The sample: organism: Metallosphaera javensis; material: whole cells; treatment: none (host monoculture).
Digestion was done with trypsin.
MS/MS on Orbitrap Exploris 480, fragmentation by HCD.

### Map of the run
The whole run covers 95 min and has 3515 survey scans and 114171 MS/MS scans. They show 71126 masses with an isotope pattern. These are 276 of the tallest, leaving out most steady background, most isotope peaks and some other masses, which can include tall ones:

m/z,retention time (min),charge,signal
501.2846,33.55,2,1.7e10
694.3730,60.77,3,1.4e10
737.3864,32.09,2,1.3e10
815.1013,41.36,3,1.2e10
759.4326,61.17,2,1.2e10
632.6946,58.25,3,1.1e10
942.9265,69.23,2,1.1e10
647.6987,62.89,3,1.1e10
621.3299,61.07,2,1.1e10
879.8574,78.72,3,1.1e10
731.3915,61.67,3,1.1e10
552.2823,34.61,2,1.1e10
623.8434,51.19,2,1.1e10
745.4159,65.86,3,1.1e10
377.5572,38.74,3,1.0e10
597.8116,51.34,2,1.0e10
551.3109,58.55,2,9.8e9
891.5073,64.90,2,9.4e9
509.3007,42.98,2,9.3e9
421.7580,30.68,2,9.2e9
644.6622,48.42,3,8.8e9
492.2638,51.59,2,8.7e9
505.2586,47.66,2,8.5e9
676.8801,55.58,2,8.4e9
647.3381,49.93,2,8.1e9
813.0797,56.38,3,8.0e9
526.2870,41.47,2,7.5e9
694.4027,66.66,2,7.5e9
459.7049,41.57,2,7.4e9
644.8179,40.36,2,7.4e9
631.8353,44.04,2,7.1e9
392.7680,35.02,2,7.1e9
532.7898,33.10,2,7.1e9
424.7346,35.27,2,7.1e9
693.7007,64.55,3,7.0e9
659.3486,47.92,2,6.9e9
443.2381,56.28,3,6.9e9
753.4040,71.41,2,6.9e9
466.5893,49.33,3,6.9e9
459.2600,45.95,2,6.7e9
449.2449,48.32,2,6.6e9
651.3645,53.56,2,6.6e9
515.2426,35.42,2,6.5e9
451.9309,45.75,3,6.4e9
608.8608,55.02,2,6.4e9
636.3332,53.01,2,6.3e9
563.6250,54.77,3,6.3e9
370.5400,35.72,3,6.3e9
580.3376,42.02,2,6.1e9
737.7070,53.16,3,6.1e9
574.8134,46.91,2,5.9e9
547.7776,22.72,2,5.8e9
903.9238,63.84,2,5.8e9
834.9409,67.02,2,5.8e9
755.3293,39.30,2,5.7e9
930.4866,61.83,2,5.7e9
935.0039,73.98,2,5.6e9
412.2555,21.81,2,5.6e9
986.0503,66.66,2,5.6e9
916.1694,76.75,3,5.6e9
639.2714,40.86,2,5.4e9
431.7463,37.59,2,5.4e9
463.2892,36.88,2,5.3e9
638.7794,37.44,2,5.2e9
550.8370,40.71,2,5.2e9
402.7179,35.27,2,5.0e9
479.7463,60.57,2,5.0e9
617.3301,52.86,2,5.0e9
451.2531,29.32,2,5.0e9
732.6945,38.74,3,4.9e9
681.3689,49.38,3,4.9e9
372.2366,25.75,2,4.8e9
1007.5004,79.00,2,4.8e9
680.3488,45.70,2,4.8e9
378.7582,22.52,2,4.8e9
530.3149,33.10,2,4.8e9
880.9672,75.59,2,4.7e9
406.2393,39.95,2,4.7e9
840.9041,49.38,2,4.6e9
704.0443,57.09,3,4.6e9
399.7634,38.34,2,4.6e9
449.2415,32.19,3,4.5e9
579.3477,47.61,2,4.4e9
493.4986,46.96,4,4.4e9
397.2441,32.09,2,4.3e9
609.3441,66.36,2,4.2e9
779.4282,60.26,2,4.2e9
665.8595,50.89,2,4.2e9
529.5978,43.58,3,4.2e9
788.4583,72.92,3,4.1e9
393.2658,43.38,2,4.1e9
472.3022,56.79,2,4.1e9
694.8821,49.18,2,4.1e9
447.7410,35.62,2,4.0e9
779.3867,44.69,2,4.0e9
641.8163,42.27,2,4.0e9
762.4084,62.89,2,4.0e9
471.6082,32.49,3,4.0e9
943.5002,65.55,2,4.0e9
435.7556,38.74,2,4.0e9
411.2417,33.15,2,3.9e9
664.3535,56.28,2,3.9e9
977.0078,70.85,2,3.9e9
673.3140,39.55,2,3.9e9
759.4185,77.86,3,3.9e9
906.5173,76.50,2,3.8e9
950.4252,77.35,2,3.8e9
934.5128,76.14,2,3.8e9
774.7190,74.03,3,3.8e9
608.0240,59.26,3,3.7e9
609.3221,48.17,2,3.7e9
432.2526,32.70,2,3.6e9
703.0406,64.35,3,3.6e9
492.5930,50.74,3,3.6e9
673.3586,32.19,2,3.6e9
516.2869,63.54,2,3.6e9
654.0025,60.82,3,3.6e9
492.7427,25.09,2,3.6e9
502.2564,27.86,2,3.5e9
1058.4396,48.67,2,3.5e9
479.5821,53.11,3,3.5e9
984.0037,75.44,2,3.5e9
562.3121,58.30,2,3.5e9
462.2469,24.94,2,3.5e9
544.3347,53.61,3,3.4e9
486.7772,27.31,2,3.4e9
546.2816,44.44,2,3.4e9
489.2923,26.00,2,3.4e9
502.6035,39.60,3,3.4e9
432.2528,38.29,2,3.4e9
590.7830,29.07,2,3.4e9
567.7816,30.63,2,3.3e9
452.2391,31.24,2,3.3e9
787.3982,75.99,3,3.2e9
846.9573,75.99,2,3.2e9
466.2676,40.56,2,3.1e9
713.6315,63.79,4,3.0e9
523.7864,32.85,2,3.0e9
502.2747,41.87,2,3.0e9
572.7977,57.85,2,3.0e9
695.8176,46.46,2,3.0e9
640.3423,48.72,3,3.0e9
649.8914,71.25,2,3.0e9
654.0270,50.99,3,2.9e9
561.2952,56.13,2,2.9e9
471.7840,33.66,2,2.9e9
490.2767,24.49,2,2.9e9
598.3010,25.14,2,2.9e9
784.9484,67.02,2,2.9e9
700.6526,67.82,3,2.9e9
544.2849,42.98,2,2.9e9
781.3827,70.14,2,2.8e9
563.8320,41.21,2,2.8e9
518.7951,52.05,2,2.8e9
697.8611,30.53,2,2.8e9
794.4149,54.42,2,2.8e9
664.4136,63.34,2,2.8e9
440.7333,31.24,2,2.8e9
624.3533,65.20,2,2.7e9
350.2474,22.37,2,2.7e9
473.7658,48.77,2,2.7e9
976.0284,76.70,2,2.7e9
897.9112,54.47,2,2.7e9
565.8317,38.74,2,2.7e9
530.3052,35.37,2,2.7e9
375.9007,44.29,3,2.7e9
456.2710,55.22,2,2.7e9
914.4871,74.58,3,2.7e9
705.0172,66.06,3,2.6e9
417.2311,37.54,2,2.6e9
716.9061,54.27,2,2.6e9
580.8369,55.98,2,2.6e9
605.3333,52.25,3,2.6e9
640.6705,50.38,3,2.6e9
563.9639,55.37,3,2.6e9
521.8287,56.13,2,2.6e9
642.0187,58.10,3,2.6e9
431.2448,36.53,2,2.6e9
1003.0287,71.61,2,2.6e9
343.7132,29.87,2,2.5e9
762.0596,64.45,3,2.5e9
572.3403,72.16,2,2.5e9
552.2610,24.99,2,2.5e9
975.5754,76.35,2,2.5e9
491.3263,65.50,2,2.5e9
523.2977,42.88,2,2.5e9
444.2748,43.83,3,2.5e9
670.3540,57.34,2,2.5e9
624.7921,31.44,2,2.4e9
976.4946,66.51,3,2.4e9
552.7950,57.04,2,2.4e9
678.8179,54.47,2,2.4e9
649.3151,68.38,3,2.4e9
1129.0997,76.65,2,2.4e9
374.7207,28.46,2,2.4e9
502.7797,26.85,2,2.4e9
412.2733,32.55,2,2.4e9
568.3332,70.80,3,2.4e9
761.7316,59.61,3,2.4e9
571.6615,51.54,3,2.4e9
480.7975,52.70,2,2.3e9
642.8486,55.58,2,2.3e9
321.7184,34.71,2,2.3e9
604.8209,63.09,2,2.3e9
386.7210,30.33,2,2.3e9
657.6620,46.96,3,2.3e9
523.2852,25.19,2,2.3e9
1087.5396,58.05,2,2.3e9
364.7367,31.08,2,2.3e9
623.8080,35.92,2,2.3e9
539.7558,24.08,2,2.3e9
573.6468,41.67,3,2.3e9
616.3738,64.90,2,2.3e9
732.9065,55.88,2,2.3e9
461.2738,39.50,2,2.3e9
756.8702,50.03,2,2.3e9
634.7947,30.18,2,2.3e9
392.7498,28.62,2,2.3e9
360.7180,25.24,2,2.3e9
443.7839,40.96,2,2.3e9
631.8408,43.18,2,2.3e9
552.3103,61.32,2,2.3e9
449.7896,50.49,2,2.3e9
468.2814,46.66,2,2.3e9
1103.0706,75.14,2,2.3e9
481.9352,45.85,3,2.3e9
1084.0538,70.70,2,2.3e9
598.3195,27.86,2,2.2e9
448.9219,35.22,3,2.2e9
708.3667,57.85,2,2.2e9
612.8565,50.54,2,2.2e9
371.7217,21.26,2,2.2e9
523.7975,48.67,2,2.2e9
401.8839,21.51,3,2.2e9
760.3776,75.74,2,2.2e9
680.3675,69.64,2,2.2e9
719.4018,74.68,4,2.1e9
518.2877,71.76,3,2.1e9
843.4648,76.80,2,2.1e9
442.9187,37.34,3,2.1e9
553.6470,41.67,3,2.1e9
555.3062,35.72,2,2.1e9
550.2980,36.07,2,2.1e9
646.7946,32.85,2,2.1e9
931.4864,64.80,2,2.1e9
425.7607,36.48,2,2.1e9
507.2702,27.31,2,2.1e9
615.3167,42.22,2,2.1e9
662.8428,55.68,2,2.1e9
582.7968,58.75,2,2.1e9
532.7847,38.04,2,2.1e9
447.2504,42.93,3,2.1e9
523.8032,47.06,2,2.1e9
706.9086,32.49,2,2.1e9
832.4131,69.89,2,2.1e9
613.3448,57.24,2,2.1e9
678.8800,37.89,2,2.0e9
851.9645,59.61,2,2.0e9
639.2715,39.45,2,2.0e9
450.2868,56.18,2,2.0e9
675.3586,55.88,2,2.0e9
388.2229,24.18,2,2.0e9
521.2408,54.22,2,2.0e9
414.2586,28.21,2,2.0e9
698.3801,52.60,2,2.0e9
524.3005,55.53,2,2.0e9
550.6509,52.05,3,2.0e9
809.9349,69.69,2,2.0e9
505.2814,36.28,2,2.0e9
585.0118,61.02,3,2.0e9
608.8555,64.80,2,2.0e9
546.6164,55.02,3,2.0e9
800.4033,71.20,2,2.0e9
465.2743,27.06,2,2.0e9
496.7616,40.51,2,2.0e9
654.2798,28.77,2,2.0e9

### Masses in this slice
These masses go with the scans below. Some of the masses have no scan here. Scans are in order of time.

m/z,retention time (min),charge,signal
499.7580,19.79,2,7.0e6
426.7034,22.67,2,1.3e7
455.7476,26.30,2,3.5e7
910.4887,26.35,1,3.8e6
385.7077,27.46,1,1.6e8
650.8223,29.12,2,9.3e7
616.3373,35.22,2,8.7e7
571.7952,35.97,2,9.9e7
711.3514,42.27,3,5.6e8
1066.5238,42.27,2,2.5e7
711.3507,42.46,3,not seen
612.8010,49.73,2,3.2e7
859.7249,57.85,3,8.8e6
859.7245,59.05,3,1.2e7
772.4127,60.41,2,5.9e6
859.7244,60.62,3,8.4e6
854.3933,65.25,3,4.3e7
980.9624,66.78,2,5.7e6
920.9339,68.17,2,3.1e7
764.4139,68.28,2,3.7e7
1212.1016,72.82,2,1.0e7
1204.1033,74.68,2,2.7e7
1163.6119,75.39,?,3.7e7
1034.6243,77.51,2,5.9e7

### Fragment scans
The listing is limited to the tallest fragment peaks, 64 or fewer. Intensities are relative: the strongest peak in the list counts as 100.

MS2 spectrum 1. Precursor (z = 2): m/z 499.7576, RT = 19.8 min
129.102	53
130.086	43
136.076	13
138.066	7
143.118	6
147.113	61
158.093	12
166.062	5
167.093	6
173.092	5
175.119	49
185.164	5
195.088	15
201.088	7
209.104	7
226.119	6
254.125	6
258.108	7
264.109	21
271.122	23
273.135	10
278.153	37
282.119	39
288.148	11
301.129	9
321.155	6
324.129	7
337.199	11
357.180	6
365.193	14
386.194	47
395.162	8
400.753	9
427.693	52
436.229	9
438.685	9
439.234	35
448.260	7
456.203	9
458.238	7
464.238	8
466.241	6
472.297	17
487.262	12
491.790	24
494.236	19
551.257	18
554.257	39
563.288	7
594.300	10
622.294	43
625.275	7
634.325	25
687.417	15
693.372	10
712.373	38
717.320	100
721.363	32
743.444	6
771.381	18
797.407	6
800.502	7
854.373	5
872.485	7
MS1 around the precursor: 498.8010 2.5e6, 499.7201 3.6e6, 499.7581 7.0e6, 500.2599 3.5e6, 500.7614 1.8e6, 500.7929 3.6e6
Fragment assignments: 147.113 (y1); 278.153 (y2); 448.260 (y4); 563.288 (y5); 634.325 (y6); 771.381 (y7); 386.194 (y7^2); 464.238 (y9^2); 365.193 (b4); 436.229 (b5); 551.257 (b6); 622.294 (b7); 721.363 (b8); 129.102 (y1-18); 130.086 (y1-17); 337.199 (a4); 594.300 (a7); 693.372 (a8); 258.108 (internal ADA); 324.129 (internal HAD)
Likeliest peptide: AGVHADAVMK
Conf.: 99%
Other candidates: none close

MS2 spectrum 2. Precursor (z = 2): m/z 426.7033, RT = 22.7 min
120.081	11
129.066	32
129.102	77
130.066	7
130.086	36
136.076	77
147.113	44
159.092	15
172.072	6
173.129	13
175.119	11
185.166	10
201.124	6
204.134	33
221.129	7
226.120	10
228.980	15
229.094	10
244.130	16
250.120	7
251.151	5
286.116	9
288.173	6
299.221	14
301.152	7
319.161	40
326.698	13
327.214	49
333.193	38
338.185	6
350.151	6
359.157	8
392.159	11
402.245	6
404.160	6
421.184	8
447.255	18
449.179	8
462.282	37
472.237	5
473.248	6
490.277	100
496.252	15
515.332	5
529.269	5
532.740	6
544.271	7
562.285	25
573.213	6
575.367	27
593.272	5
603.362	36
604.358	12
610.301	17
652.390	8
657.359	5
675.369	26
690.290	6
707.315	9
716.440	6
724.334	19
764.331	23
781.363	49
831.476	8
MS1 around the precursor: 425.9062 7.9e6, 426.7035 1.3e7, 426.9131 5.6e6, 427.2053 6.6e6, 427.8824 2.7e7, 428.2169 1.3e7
Fragment assignments: 147.113 (y1); 333.193 (y2); 496.252 (y3); 610.301 (y4); 724.334 (y5); 781.363 (y6); 129.066 (b2); 129.102 (y1-18); 130.086 (y1-17); 593.272 (y4-17); 707.315 (y5-17); 764.331 (y6-17); 286.116 (internal GNN); 392.159 (internal NNY); 449.179 (internal GNNY); 136.076 (imm. Y); 159.092 (imm. W)
Likeliest peptide: AGNNYWK
Conf.: 99%
Other candidates: none close

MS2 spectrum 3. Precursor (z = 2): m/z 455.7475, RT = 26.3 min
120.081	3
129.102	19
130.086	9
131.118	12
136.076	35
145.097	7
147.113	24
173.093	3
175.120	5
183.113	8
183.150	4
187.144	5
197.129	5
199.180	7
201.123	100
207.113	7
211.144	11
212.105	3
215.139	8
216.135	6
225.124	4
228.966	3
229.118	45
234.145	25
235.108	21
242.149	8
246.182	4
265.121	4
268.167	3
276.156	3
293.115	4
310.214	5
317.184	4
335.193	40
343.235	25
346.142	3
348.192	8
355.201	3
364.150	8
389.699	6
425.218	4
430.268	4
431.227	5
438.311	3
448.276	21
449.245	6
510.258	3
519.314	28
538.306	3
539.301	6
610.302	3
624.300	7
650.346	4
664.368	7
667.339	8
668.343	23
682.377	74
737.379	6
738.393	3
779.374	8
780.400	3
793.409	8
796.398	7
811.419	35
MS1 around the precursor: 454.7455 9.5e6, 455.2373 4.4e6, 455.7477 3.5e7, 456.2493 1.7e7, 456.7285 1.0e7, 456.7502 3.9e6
Fragment assignments: 147.113 (y1); 234.145 (y2); 335.193 (y3); 448.276 (y4); 519.314 (y5); 682.377 (y6); 811.419 (y7); 229.118 (b2); 129.102 (y1-18); 130.086 (y1-17); 216.135 (y2-18); 317.184 (y3-18); 430.268 (y4-18); 664.368 (y6-18); 793.409 (y7-18); 201.123 (a2); 187.144 (internal LT-28); 197.129 (internal LT-18); 207.113 (internal YA-28); 215.139 (internal LT); 235.108 (internal YA); 265.121 (internal EY-28); 293.115 (internal EY); 346.142 (internal EYA-18); 348.192 (internal YAL); 364.150 (internal EYA); 136.076 (imm. Y)
Likeliest peptide: VEYALTSK
Conf.: 99%
Other candidates: none close

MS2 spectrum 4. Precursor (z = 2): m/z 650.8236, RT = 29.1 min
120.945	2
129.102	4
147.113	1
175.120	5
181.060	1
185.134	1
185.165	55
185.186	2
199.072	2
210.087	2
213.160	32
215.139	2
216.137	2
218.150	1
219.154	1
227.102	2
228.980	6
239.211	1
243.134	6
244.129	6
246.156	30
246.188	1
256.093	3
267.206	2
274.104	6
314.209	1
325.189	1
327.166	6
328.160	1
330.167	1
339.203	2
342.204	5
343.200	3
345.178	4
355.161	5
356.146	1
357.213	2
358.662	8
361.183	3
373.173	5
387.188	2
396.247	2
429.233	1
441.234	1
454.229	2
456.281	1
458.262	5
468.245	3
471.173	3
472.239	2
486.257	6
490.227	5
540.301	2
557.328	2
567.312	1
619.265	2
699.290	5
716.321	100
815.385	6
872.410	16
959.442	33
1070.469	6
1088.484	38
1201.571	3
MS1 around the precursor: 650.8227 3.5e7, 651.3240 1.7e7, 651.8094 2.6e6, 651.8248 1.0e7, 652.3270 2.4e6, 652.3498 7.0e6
Fragment assignments: 175.120 (y1); 246.156 (y2); 361.183 (y3); 490.227 (y4); 619.265 (y5); 716.321 (y6); 358.662 (y6^2); 815.385 (y7); 872.410 (y8); 959.442 (y9); 1088.484 (y10); 1201.571 (y11); 213.160 (b2); 342.204 (b3); 429.233 (b4); 486.257 (b5); 699.290 (y6-17); 1070.469 (y10-18); 468.245 (b5-18); 567.312 (b6-18); 185.165 (a2); 314.209 (a3); 458.262 (a5); 215.139 (internal LE-28); 227.102 (internal PE); 243.134 (internal LE); 244.129 (internal SGV); 256.093 (internal ESG-18); 274.104 (internal ESG); 330.167 (internal LES); 356.146 (internal PEE); 373.173 (internal ESGV); 387.188 (internal LESG); 471.173 (internal PEED)
Likeliest peptide: VLESGVPEEDAR
Conf.: 99%
Other candidates: none close

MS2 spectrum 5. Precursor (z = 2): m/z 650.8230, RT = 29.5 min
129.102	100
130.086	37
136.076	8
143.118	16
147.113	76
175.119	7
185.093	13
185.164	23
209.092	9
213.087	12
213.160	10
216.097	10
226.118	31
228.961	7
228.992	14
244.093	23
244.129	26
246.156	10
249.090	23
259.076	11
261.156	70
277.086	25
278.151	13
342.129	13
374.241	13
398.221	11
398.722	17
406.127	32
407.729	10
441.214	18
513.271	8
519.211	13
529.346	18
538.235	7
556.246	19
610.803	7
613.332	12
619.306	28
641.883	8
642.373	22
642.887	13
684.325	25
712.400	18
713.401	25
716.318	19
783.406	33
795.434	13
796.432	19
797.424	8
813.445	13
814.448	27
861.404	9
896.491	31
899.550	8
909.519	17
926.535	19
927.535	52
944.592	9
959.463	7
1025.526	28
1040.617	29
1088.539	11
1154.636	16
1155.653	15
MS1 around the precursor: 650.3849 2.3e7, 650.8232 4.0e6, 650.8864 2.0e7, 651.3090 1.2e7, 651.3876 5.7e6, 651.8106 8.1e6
Same precursor as scan 4 and at about the same time. Recurring here: scan 4's b2, y1, y2 and y6.
Fragment assignments: 175.119 (y1); 246.156 (y2); 716.318 (y6); 213.160 (b2); 185.164 (a2)
Likeliest peptide: VLESGVPEEDAR
Conf.: 90%
Other candidates: none close
Probably mixed in: M[+15.9949]EEIVKDYMK, charge 2, m/z 651.31; its peaks: 147.113 (y1); 277.086 (b2); 278.151 (y2); 406.127 (b3); 441.214 (y3); 519.211 (b4); 556.246 (y4); 783.406 (y6); 861.404 (b7); 896.491 (y7)

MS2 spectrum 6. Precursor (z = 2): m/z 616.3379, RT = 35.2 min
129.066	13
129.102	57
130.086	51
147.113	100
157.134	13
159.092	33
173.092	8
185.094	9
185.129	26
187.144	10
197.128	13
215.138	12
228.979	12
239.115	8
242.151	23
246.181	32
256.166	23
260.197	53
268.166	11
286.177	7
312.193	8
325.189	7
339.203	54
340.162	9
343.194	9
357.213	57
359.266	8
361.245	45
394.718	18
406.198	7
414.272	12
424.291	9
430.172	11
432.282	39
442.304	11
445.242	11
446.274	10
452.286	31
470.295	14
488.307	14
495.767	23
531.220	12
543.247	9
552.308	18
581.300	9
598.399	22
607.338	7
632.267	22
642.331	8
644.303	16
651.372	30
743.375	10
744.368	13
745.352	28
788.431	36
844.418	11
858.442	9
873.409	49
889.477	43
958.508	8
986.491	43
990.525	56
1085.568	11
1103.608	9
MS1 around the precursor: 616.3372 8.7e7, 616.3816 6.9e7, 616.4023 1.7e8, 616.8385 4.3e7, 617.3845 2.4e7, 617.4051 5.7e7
Fragment assignments: 147.113 (y1); 246.181 (y2); 359.266 (y3); 488.307 (y4); 651.372 (y5); 788.431 (y6); 394.718 (y6^2); 889.477 (y7); 445.242 (y7^2); 990.525 (y8); 495.767 (y8^2); 1103.608 (y9); 552.308 (y9^2); 129.066 (b2); 242.151 (b3); 343.194 (b4); 581.300 (b6); 744.368 (b7); 873.409 (b8); 986.491 (b9); 1085.568 (b10); 129.102 (y1-18); 130.086 (y1-17); 470.295 (y4-18); 325.189 (b4-18); 607.338 (parent-18^2); 157.134 (internal AL-28); 185.129 (internal AL); 187.144 (internal LT-28); 197.128 (internal LT-18); 215.138 (internal LT); 239.115 (internal TH); 268.166 (internal ALT-18); 286.177 (internal ALT); 340.162 (internal TTH); 406.198 (internal YEI); 430.172 (internal HYE); 531.220 (internal THYE)
Likeliest peptide: GALTTHYEIVK
Conf.: 99%
Other candidates: none close

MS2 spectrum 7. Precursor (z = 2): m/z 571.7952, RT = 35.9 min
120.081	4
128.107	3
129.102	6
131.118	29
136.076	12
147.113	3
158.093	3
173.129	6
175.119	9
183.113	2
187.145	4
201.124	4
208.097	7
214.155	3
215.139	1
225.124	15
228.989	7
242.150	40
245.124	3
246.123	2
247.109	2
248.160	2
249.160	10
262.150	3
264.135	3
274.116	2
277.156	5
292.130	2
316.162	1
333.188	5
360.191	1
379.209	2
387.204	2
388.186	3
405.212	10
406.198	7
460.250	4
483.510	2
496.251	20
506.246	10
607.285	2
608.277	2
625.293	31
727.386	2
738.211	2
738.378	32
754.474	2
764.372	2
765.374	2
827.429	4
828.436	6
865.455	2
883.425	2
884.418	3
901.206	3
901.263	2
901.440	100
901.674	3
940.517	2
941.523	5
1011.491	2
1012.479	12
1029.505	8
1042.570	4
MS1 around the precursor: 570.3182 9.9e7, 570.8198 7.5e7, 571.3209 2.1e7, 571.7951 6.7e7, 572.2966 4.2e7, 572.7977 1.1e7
Fragment assignments: -
Likeliest peptide: not identified

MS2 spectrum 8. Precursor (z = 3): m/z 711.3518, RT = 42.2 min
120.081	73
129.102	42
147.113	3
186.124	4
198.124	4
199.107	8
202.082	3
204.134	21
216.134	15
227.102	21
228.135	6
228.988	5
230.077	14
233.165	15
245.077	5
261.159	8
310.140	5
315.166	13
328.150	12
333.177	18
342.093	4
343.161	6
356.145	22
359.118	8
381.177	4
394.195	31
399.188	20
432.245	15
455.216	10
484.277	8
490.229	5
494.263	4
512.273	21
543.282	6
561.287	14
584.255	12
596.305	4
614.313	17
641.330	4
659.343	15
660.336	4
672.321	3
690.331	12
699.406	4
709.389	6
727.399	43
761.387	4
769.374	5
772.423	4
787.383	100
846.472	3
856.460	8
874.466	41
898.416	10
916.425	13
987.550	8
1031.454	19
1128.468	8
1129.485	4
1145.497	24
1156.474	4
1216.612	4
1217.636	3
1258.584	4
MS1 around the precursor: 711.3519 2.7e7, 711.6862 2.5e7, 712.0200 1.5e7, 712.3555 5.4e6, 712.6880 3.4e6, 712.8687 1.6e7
Fragment assignments: 147.113 (y1); 204.134 (y2); 333.177 (y3); 432.245 (y4); 561.287 (y5); 690.331 (y6); 787.383 (y7); 394.195 (y7^2); 916.425 (y8); 1031.454 (y9); 1145.497 (y10); 1258.584 (y11); 216.134 (b2); 543.282 (b5); 614.313 (b6); 727.399 (b7); 874.466 (b8); 987.550 (b9); 1216.612 (b11); 129.102 (y1-18); 186.124 (y2-18); 315.166 (y3-18); 672.321 (y6-18); 769.374 (y7-18); 898.416 (y8-18); 1128.468 (y10-17); 198.124 (b2-18); 199.107 (b2-17); 596.305 (b6-18); 709.389 (b7-18); 856.460 (b8-18); 699.406 (a7); 846.472 (a8); 202.082 (internal ND-28); 227.102 (internal PE); 228.135 (internal IN); 230.077 (internal ND); 233.165 (internal IF-28); 245.077 (internal DE); 261.159 (internal IF); 310.140 (internal PET-18); 328.150 (internal PET); 343.161 (internal IND); 356.145 (internal EPE); 359.118 (internal NDE); 399.188 (internal PETA); 455.216 (internal PEEV); 490.229 (internal FIND); 512.273 (internal PETAI); 584.255 (internal PEEVE); 659.343 (internal PETAIF); 120.081 (imm. F)
Likeliest peptide: SKPETAIFINDEPEEVEGK
Conf.: 99%
Other candidates: none close

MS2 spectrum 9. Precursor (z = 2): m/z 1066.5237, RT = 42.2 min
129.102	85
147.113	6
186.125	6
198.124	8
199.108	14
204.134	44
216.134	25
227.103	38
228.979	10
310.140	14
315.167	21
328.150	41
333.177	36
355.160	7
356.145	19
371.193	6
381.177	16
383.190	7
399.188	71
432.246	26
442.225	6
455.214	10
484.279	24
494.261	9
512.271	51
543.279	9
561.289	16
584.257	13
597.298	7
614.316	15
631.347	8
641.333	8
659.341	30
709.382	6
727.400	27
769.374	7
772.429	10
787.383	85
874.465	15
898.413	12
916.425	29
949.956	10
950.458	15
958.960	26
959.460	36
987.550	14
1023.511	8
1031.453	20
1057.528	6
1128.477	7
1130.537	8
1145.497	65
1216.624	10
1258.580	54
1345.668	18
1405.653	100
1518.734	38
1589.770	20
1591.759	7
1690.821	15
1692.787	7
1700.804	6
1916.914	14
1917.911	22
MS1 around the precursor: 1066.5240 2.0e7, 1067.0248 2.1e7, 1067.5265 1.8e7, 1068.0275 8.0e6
The same neutral mass as scan 8, at another charge and at about the same time. Shared peaks include that scan's y3, y4, y5, y7, y8, y9, y10 and y11.
Fragment assignments: 147.113 (y1); 204.134 (y2); 333.177 (y3); 432.246 (y4); 561.289 (y5); 787.383 (y7); 916.425 (y8); 1031.453 (y9); 1145.497 (y10); 1258.580 (y11); 1405.653 (y12); 1518.734 (y13); 1589.770 (y14); 1690.821 (y15); 1916.914 (y17); 958.960 (y17^2); 216.134 (b2); 442.225 (b4); 543.279 (b5); 614.316 (b6); 727.400 (b7); 874.465 (b8); 987.550 (b9); 1216.624 (b11); 1345.668 (b12); 1700.804 (b15); 129.102 (y1-18); 186.125 (y2-18); 315.167 (y3-18); 769.374 (y7-18); 898.413 (y8-18); 1128.477 (y10-17); 949.956 (y17-18^2); 198.124 (b2-18); 199.108 (b2-17); 709.382 (b7-18); 1057.528 (parent-18^2); 227.103 (internal PE); 310.140 (internal PET-18); 328.150 (internal PET); 356.145 (internal EPE); 399.188 (internal PETA); 455.214 (internal PEEV); 512.271 (internal PETAI); 584.257 (internal PEEVE); 659.341 (internal PETAIF); 950.458 (y17-18^2 iso1); 959.460 (y17^2 iso1); 1917.911 (y17 iso1)
Likeliest peptide: SKPETAIFINDEPEEVEGK
Conf.: 99%
Other candidates: none close

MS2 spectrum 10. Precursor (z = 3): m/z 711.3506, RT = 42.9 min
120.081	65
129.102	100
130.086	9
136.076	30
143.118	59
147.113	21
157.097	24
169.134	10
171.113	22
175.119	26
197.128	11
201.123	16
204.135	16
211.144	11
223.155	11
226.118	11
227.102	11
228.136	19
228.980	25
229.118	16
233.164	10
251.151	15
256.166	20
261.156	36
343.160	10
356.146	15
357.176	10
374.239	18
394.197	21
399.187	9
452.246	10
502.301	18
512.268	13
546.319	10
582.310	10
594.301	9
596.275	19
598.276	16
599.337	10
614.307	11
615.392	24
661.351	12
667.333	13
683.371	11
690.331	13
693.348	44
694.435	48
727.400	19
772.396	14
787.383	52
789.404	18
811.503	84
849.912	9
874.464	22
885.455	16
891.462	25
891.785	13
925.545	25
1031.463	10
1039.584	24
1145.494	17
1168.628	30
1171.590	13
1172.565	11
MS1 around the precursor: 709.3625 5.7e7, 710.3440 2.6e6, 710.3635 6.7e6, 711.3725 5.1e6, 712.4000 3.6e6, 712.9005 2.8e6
Same neutral mass as scan 9, at another charge. The peaks in common include that scan's b6, b7, b8, y1, y2, y7, y9 and y10.
Fragment assignments: 147.113 (y1); 204.135 (y2); 690.331 (y6); 787.383 (y7); 394.197 (y7^2); 1031.463 (y9); 1145.494 (y10); 157.097 (b3^2); 614.307 (b6); 727.400 (b7); 874.464 (b8); 129.102 (y1-18); 130.086 (y1-17); 343.160 (internal IND); 356.146 (internal EPE); 399.187 (internal PETA); 512.268 (internal PETAI); 120.081 (imm. F)
Likeliest peptide: SKPETAIFINDEPEEVEGK
Conf.: 99%
Other candidates: none close

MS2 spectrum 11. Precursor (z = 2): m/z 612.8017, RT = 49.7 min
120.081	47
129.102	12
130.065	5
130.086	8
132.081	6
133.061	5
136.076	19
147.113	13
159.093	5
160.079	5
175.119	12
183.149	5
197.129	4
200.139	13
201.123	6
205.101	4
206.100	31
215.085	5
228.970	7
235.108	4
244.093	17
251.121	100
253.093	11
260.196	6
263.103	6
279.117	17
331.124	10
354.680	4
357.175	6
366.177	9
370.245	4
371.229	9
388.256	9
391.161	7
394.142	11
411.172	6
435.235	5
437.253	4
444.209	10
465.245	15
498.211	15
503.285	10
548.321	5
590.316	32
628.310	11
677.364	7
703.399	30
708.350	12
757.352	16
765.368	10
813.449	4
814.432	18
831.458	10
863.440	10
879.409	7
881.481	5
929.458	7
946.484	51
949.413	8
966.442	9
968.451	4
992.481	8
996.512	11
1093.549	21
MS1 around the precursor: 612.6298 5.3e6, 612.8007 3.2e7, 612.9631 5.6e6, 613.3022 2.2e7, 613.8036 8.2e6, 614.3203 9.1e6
Fragment assignments: 147.113 (y1); 260.196 (y2); 388.256 (y3); 503.285 (y4); 590.316 (y5); 703.399 (y6); 831.458 (y7); 946.484 (y8); 1093.549 (y9); 279.117 (b2); 394.142 (b3); 129.102 (y1-18); 130.086 (y1-17); 370.245 (y3-18); 371.229 (y3-17); 813.449 (y7-18); 814.432 (y7-17); 929.458 (y8-17); 251.121 (a2); 201.123 (internal LS); 235.108 (internal FD-28); 244.093 (internal DQ); 263.103 (internal FD); 331.124 (internal SDQ); 357.175 (internal DQL); 391.161 (internal FDQ); 444.209 (internal DQLS); 120.081 (imm. F)
Likeliest peptide: MFDQLSDQLK
Conf.: 99%
Other candidates: none close
Probably mixed in: MTEWEIYPR, charge 2, m/z 612.79; its peaks: 175.119 (y1); 435.235 (y3); 548.321 (y4); 677.364 (y5); 863.440 (y6); 992.481 (y7)

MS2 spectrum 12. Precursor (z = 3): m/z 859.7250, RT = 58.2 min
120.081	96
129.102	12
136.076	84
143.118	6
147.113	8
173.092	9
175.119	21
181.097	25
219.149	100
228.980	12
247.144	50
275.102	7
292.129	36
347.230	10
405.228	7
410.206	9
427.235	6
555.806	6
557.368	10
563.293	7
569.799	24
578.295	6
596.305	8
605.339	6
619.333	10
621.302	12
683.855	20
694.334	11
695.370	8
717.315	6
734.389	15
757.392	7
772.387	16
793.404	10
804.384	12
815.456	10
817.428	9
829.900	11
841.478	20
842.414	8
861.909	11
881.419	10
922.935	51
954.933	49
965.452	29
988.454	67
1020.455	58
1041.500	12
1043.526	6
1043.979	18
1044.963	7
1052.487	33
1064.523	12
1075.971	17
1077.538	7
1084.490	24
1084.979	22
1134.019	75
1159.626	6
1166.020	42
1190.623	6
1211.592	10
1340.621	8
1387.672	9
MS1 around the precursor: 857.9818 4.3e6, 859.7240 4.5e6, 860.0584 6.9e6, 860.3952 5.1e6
Fragment assignments: 175.119 (y1); 405.228 (y3); 621.302 (y5); 734.389 (y6); 881.419 (y7); 804.384 (y13^2); 861.909 (y14^2); 954.933 (y16^2); 1020.455 (y17^2); 1084.490 (y18^2); 1166.020 (y19^2); 247.144 (b2); 410.206 (b3); 817.428 (y7-64); 1387.672 (y12-64); 772.387 (y13-64^2); 829.900 (y14-64^2); 922.935 (y16-64^2); 988.454 (y17-64^2); 1052.487 (y18-64^2); 1075.971 (y18-17^2); 1134.019 (y19-64^2); 219.149 (a2); 292.129 (internal YQ); 120.081 (imm. F); 136.076 (imm. Y)
Likeliest peptide: FVYQMGEDRPMENVM[+15.9949]LSEVMR
Conf.: 95%
Other candidates: none close

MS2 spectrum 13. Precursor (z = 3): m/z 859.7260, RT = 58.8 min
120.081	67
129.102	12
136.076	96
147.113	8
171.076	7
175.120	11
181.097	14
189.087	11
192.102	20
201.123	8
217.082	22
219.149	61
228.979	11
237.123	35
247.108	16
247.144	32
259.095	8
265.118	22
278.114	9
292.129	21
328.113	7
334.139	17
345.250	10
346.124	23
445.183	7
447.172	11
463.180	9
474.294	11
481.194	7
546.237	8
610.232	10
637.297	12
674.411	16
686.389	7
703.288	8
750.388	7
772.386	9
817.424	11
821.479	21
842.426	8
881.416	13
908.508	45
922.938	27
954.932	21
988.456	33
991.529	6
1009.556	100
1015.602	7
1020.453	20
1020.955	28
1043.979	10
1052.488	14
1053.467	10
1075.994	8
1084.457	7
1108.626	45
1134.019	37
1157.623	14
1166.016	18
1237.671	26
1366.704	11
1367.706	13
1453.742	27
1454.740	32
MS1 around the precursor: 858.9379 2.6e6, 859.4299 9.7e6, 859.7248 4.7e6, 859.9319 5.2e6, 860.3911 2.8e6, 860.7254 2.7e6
The same precursor as scan 12. A modification may sit on another residue here, which would move the fragments between the two sites. The peaks in common include scan 12's b2, y1, y7, y16^2, y17^2 and y19^2.
Fragment assignments: 175.120 (y1); 637.297 (y5); 750.388 (y6); 881.416 (y7); 954.932 (y16^2); 1020.453 (y17^2); 1166.016 (y19^2); 247.144 (b2); 817.424 (y7-64); 922.938 (y16-64^2); 988.456 (y17-64^2); 1134.019 (y19-64^2); 219.149 (a2); 120.081 (imm. F); 136.076 (imm. Y); 1020.955 (y17^2 iso1)
Likeliest peptide: FVYQMGEDRPMENVMLSEVM[+15.9949]R
Conf.: 90%
Other candidates: none close

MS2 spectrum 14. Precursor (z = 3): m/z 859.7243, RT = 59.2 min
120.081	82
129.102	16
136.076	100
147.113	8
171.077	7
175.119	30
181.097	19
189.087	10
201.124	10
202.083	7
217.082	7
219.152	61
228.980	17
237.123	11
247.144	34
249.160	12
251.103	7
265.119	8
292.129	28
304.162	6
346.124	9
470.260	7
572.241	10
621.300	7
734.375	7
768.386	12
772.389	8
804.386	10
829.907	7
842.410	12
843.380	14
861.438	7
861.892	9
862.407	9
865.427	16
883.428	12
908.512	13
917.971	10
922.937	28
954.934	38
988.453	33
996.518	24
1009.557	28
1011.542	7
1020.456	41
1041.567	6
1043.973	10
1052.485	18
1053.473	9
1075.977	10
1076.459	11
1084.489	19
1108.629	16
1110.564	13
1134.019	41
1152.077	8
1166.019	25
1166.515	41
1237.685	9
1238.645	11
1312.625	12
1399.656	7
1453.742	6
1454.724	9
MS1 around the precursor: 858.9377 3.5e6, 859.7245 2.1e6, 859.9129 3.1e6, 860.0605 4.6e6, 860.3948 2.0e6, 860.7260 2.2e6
The same precursor as scan 12. A modification may sit on another residue here, which would move the fragments between the two sites. Recurring here: scan 12's y5, y6, y13^2, y14^2, y16^2, y17^2, y18^2 and y19^2.
Fragment assignments: 175.119 (y1); 621.300 (y5); 734.375 (y6); 865.427 (y7); 804.386 (y13^2); 861.892 (y14^2); 954.934 (y16^2); 1020.456 (y17^2); 1084.489 (y18^2); 1166.019 (y19^2); 247.144 (b2); 772.389 (y13-64^2); 829.907 (y14-64^2); 922.937 (y16-64^2); 988.453 (y17-64^2); 1052.485 (y18-64^2); 1075.977 (y18-17^2); 1134.019 (y19-64^2); 219.152 (a2); 189.087 (internal SE-28); 201.124 (internal LS); 217.082 (internal SE); 292.129 (internal YQ); 120.081 (imm. F); 136.076 (imm. Y); 1166.515 (y19^2 iso1)
Likeliest peptide: FVYQMGEDRPM[+15.9949]ENVMLSEVMR
Conf.: 95%
Other candidates: none close
Probably mixed in: DYGVHPTLINSDSTSL, charge 2, m/z 859.92; its peaks: 883.428 (b8); 996.518 (b9); 1110.564 (b10); 1399.656 (b13)

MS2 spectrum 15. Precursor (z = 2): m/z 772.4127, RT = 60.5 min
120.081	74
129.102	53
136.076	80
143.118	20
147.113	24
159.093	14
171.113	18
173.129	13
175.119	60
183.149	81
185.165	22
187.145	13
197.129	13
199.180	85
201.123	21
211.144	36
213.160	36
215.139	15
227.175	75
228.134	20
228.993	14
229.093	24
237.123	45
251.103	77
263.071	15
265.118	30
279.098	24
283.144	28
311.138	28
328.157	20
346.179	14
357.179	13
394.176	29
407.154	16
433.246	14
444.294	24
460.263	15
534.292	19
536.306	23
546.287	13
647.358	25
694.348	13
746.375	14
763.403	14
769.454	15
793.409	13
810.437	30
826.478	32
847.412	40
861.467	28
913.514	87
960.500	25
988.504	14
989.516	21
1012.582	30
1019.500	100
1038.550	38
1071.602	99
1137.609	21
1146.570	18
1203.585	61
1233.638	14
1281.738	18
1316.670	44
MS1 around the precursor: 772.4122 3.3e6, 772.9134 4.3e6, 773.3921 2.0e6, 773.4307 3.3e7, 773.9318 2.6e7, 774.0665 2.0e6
Fragment assignments: 175.119 (y1); 444.294 (y4); 769.454 (y7); 826.478 (y8); 913.514 (y9); 1012.582 (y10); 171.113 (b2); 143.118 (a2); 763.403 (parent-18^2)
Likeliest peptide: LGVDM[+15.9949]VSGPLDIGVR
Conf.: 90%
Other candidates: none close
Probably mixed in: LLLGGEITAEELER, charge 2, m/z 771.92; its peaks: 227.175 (b2); 546.287 (y4); 847.412 (y7); 960.500 (y8); 1146.570 (y10); 1203.585 (y11); 1316.670 (y12)

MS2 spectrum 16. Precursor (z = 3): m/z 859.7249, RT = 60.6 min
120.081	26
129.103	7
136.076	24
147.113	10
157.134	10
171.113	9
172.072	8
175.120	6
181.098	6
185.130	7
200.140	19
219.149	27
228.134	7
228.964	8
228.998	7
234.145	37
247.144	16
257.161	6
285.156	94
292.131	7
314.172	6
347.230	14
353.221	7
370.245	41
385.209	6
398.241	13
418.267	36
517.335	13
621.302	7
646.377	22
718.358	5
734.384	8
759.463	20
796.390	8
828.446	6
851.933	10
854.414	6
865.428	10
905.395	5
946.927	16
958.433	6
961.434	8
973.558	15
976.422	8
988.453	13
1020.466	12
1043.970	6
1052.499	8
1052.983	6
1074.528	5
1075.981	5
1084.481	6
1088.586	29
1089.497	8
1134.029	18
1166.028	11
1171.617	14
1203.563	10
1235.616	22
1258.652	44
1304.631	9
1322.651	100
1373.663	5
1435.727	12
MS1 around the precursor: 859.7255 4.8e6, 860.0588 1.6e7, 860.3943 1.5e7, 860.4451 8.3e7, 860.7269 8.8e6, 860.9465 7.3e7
Same precursor as scan 12, but 2 min later. A modification may sit on another residue here, which would move the fragments between the two sites. Recurring here: scan 12's b2, y1, y5, y6, y17^2, y18^2 and y19^2.
Fragment assignments: 175.120 (y1); 621.302 (y5); 734.384 (y6); 865.428 (y7); 796.390 (y13^2); 946.927 (y16^2); 1020.466 (y17^2); 1084.481 (y18^2); 1166.028 (y19^2); 247.144 (b2); 988.453 (y17-64^2); 1075.981 (y18-17^2); 219.149 (a2); 120.081 (imm. F); 136.076 (imm. Y)
Likeliest peptide: FVYQM[+15.9949]GEDRPMENVMLSEVMR
Conf.: 90%
Other candidates: none close
Probably mixed in: IGNISM[+15.9949]DDVIEVAISK, charge 2, m/z 860.44; its peaks: 147.113 (y1); 171.113 (b2); 234.145 (y2); 285.156 (b3); 347.230 (y3); 398.241 (b4); 418.267 (y4); 517.335 (y5); 646.377 (y6); 759.463 (y7); 961.434 (b9); 973.558 (y9); 1088.586 (y10); 1203.563 (b11); 1235.616 (y11); 1322.651 (y12); 1373.663 (b13); 1435.727 (y13)

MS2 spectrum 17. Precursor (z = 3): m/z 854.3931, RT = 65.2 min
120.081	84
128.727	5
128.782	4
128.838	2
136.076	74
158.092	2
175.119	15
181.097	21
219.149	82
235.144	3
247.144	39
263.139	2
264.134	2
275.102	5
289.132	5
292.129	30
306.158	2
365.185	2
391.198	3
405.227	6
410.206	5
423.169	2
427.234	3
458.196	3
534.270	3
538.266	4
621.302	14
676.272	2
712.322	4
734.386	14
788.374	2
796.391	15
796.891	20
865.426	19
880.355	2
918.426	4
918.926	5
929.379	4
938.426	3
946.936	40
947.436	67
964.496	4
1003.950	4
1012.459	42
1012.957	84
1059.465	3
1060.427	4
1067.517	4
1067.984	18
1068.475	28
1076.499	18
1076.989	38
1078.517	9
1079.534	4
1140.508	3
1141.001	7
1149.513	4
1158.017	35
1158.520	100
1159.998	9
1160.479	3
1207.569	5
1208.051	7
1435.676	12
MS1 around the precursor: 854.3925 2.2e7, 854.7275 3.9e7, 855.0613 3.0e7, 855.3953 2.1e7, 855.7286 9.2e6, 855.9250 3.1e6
Relative to scan 14, this peptide measures about 15.99 Da lighter. Recurring here: that scan's b2, y1, y5, y6 and y7. Moved by the same mass, divided by the ion's charge: that scan's y13^2 to 796.391, y16^2 to 946.936, y17^2 to 1012.459, y19^2 to 1158.017.
Fragment assignments: 175.119 (y1); 306.158 (y2); 405.227 (y3); 534.270 (y4); 621.302 (y5); 734.386 (y6); 865.426 (y7); 964.496 (y8); 1207.569 (y10); 1435.676 (y12); 796.391 (y13^2); 918.426 (y15^2); 946.936 (y16^2); 1012.459 (y17^2); 1158.017 (y19^2); 247.144 (b2); 410.206 (b3); 538.266 (b4); 158.092 (y1-17); 289.132 (y2-17); 938.426 (y16-17^2); 1003.950 (y17-17^2); 1149.513 (y19-17^2); 219.149 (a2); 235.144 (internal VY-28); 263.139 (internal VY); 264.134 (internal YQ-28); 292.129 (internal YQ); 391.198 (internal VYQ); 423.169 (internal YQM); 458.196 (internal GEDR); 120.081 (imm. F); 136.076 (imm. Y); 796.891 (y13^2 iso1); 918.926 (y15^2 iso1); 947.436 (y16^2 iso1); 1012.957 (y17^2 iso1)
Likeliest peptide: FVYQMGEDRPMENVMLSEVMR
Conf.: 99%
Other candidates: none close

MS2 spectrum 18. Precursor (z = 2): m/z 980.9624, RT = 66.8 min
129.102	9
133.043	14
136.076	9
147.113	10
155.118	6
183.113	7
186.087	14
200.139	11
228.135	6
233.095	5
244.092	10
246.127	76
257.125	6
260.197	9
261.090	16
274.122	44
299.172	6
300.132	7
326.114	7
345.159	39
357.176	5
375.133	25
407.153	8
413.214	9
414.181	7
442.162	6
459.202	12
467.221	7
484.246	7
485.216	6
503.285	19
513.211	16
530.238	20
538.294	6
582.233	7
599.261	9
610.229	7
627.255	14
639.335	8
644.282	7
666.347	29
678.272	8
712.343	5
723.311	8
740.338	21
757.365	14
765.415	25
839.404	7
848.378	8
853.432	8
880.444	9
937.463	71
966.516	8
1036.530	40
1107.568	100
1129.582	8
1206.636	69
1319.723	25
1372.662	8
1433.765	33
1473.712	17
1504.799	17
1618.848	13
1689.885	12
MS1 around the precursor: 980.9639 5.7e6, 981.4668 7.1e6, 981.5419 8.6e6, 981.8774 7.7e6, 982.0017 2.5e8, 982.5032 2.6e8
Fragment assignments: 147.113 (y1); 639.335 (y5); 853.432 (y7); 966.516 (y8); 1129.582 (y9); 1372.662 (y11); 1473.712 (y12); 261.090 (b2); 375.133 (b3); 129.102 (y1-18); 233.095 (a2); 136.076 (imm. Y)
Likeliest peptide: MENITDQYIDVTEYVK
Conf.: 90%
Other candidates: none close

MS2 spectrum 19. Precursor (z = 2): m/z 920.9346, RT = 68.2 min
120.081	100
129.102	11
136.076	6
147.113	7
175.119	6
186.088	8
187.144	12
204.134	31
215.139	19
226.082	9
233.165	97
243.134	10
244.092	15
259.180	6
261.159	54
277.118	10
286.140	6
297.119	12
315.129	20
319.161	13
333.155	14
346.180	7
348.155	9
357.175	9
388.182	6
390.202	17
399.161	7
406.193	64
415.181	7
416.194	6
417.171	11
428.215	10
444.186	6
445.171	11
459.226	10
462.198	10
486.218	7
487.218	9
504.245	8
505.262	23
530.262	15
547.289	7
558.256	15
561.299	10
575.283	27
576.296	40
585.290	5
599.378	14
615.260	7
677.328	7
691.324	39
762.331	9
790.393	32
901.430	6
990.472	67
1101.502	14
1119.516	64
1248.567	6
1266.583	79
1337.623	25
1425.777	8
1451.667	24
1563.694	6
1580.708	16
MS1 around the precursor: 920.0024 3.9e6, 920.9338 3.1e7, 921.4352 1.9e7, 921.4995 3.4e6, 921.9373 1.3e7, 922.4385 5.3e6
Fragment assignments: -
Likeliest peptide: no reliable match

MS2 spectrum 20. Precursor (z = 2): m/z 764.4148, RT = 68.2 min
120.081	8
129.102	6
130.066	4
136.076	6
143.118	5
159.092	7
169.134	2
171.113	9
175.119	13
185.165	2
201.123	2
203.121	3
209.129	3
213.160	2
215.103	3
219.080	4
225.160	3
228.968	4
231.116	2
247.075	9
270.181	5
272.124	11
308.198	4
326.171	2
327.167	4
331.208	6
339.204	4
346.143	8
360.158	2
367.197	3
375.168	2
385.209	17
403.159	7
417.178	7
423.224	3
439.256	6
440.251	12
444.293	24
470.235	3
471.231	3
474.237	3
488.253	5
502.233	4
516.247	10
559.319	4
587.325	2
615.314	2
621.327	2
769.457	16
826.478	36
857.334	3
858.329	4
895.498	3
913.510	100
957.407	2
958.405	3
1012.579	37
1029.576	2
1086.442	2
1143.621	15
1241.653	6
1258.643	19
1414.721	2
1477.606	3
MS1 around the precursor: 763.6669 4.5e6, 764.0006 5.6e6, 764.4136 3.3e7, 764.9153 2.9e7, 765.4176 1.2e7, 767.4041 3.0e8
Relative to scan 15, this peptide measures about 16.00 Da lighter. Recurring here: scan 15's b2, y1, y4, y7, y8, y9 and y10.
Fragment assignments: 175.119 (y1); 331.208 (y3); 444.293 (y4); 559.319 (y5); 769.457 (y7); 826.478 (y8); 913.510 (y9); 1012.579 (y10); 1143.621 (y11); 1258.643 (y12); 171.113 (b2); 270.181 (b3); 385.209 (b4); 516.247 (b5); 615.314 (b6); 895.498 (y9-18); 367.197 (b4-18); 143.118 (a2); 488.253 (a5); 587.325 (a6); 203.121 (internal MV-28); 215.103 (internal VD); 219.080 (internal DM-28); 231.116 (internal MV); 247.075 (internal DM); 272.124 (internal GVD); 326.171 (internal PLD); 346.143 (internal VDM); 375.168 (internal MVSG); 439.256 (internal PLDI)
Likeliest peptide: LGVDMVSGPLDIGVR
Conf.: 99%
Other candidates: none close

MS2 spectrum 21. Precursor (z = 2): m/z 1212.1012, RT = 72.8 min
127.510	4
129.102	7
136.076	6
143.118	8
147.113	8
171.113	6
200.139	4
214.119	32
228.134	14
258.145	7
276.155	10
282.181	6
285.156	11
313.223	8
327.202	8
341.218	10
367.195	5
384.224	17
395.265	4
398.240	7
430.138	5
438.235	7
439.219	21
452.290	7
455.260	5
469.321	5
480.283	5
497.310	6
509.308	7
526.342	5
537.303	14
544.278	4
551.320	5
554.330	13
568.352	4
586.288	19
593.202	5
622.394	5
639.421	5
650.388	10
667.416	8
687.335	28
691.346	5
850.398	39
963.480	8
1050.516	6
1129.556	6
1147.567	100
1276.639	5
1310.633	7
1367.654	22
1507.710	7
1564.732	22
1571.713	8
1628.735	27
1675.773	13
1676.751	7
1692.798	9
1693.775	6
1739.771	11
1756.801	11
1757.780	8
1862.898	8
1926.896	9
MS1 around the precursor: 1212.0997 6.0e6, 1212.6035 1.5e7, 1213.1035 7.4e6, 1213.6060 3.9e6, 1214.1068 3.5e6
Fragment assignments: 147.113 (y1); 276.155 (y2); 439.219 (y3); 586.288 (y4); 687.335 (y5); 850.398 (y6); 963.480 (y7); 1050.516 (y8); 1147.567 (y9); 1310.633 (y10); 1367.654 (y11); 1571.713 (y13); 1628.735 (y14); 1756.801 (y15); 1926.896 (y17); 214.119 (b2); 327.202 (b3); 384.224 (b4); 497.310 (b5); 554.330 (b6); 667.416 (b7); 1276.639 (b13); 129.102 (y1-18); 258.145 (y2-18); 1129.556 (y9-18); 1507.710 (y13-64); 1564.732 (y14-64); 1692.798 (y15-64); 1739.771 (y15-17); 1862.898 (y17-64); 367.195 (b4-17); 480.283 (b5-17); 537.303 (b6-17); 650.388 (b7-17); 639.421 (a7); 143.118 (internal IG-28); 171.113 (internal IG); 200.139 (internal NI-28); 228.134 (internal NI); 285.156 (internal NIG); 341.218 (internal IGLG); 398.240 (internal NIGL); 136.076 (imm. Y)
Likeliest peptide: VNIGLGIQGGM[+15.9949]GYPSIYTFYEK
Conf.: 98%
Other candidates: none close

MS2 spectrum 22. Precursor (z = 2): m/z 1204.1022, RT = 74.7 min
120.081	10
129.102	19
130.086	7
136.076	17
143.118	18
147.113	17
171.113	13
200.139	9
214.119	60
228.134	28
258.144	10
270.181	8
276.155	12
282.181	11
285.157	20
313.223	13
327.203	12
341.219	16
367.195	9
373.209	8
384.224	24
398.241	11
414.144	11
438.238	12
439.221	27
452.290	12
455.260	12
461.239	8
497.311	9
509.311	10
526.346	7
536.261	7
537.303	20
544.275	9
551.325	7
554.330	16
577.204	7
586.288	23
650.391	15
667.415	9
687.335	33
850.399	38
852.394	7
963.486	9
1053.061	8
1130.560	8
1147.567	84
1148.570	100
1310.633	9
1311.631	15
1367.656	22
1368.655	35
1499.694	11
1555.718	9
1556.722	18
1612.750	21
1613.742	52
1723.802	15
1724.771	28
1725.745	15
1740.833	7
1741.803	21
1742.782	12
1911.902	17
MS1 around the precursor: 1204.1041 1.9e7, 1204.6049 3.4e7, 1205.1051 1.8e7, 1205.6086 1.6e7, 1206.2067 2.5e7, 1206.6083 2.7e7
Relative to scan 21, this peptide measures about 16.00 Da lighter. The peaks in common include scan 21's y3, y4, y5, y6, y7, y9, y10 and y11. Shifted by that mass: that scan's y13 to 1555.718, y14 to 1612.750.
Fragment assignments: 147.113 (y1); 276.155 (y2); 439.221 (y3); 586.288 (y4); 687.335 (y5); 850.399 (y6); 963.486 (y7); 1147.567 (y9); 1310.633 (y10); 1367.656 (y11); 1555.718 (y13); 1612.750 (y14); 214.119 (b2); 327.203 (b3); 384.224 (b4); 497.311 (b5); 554.330 (b6); 667.415 (b7); 129.102 (y1-18); 130.086 (y1-17); 258.144 (y2-18); 367.195 (b4-17); 537.303 (b6-17); 650.391 (b7-17); 143.118 (internal IG-28); 171.113 (internal IG); 200.139 (internal NI-28); 228.134 (internal NI); 285.157 (internal NIG); 341.219 (internal IGLG); 398.241 (internal NIGL); 461.239 (internal YPSI); 120.081 (imm. F); 136.076 (imm. Y); 1148.570 (y9 iso1); 1368.655 (y11 iso1)
Likeliest peptide: VNIGLGIQGGMGYPSIYTFYEK
Conf.: 99%
Other candidates: none close

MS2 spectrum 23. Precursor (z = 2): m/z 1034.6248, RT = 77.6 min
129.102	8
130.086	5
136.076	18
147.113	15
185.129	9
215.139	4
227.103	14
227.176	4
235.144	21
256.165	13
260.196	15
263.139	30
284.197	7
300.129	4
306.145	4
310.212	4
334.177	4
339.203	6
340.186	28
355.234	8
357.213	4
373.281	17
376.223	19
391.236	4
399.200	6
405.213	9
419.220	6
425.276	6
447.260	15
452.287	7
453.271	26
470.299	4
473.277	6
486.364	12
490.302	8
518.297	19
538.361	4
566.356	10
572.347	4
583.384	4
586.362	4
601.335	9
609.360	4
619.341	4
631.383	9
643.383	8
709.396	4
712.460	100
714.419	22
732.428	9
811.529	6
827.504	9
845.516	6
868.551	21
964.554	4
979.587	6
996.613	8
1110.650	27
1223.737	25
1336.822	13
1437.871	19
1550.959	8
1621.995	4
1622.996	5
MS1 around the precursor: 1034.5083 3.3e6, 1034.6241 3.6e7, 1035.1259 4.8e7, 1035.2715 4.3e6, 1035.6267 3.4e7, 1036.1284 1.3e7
Fragment assignments: 147.113 (y1); 260.196 (y2); 373.281 (y3); 486.364 (y4); 712.460 (y6); 811.529 (y7); 868.551 (y8); 996.613 (y9); 1110.650 (y10); 1223.737 (y11); 1336.822 (y12); 1437.871 (y13); 1550.959 (y14); 1621.995 (y15); 263.139 (b2); 376.223 (b3); 447.260 (b4); 518.297 (b5); 631.383 (b6); 732.428 (b7); 845.516 (b8); 129.102 (y1-18); 130.086 (y1-17); 979.587 (y9-17); 714.419 (b7-18); 827.504 (b8-18); 235.144 (a2); 490.302 (a5); 185.129 (internal LA); 215.139 (internal LT); 227.103 (internal PE); 227.176 (internal LL); 256.165 (internal LAA); 284.197 (internal VLA); 300.129 (internal NQG); 340.186 (internal PEI); 355.234 (internal VLAA); 357.213 (internal AALT); 399.200 (internal NQGV); 453.271 (internal PEII); 566.356 (internal PEIII); 136.076 (imm. Y); 1622.996 (y15 iso1)
Likeliest peptide: YVLAALTLLNQGVPEIIIK
Conf.: 99%
Other candidates: none close

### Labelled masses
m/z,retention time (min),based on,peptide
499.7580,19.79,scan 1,AGVHADAVMK
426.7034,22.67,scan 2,AGNNYWK
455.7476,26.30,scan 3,VEYALTSK
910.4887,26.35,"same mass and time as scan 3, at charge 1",VEYALTSK
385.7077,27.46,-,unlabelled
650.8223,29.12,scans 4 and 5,VLESGVPEEDAR
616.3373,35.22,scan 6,GALTTHYEIVK
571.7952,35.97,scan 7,unlabelled
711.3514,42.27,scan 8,SKPETAIFINDEPEEVEGK
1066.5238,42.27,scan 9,SKPETAIFINDEPEEVEGK
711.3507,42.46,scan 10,SKPETAIFINDEPEEVEGK
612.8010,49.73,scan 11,MFDQLSDQLK
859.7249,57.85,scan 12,FVYQMGEDRPMENVM[+15.9949]LSEVMR
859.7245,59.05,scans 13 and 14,FVYQMGEDRPM[+15.9949]ENVMLSEVMR
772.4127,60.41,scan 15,LGVDM[+15.9949]VSGPLDIGVR
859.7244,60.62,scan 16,FVYQM[+15.9949]GEDRPMENVMLSEVMR
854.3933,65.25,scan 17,FVYQMGEDRPMENVMLSEVMR
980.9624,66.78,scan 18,MENITDQYIDVTEYVK
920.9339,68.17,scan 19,unlabelled
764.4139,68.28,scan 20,LGVDMVSGPLDIGVR
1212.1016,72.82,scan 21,VNIGLGIQGGM[+15.9949]GYPSIYTFYEK
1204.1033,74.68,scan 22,VNIGLGIQGGMGYPSIYTFYEK
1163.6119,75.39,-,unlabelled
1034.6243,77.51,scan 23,YVLAALTLLNQGVPEIIIK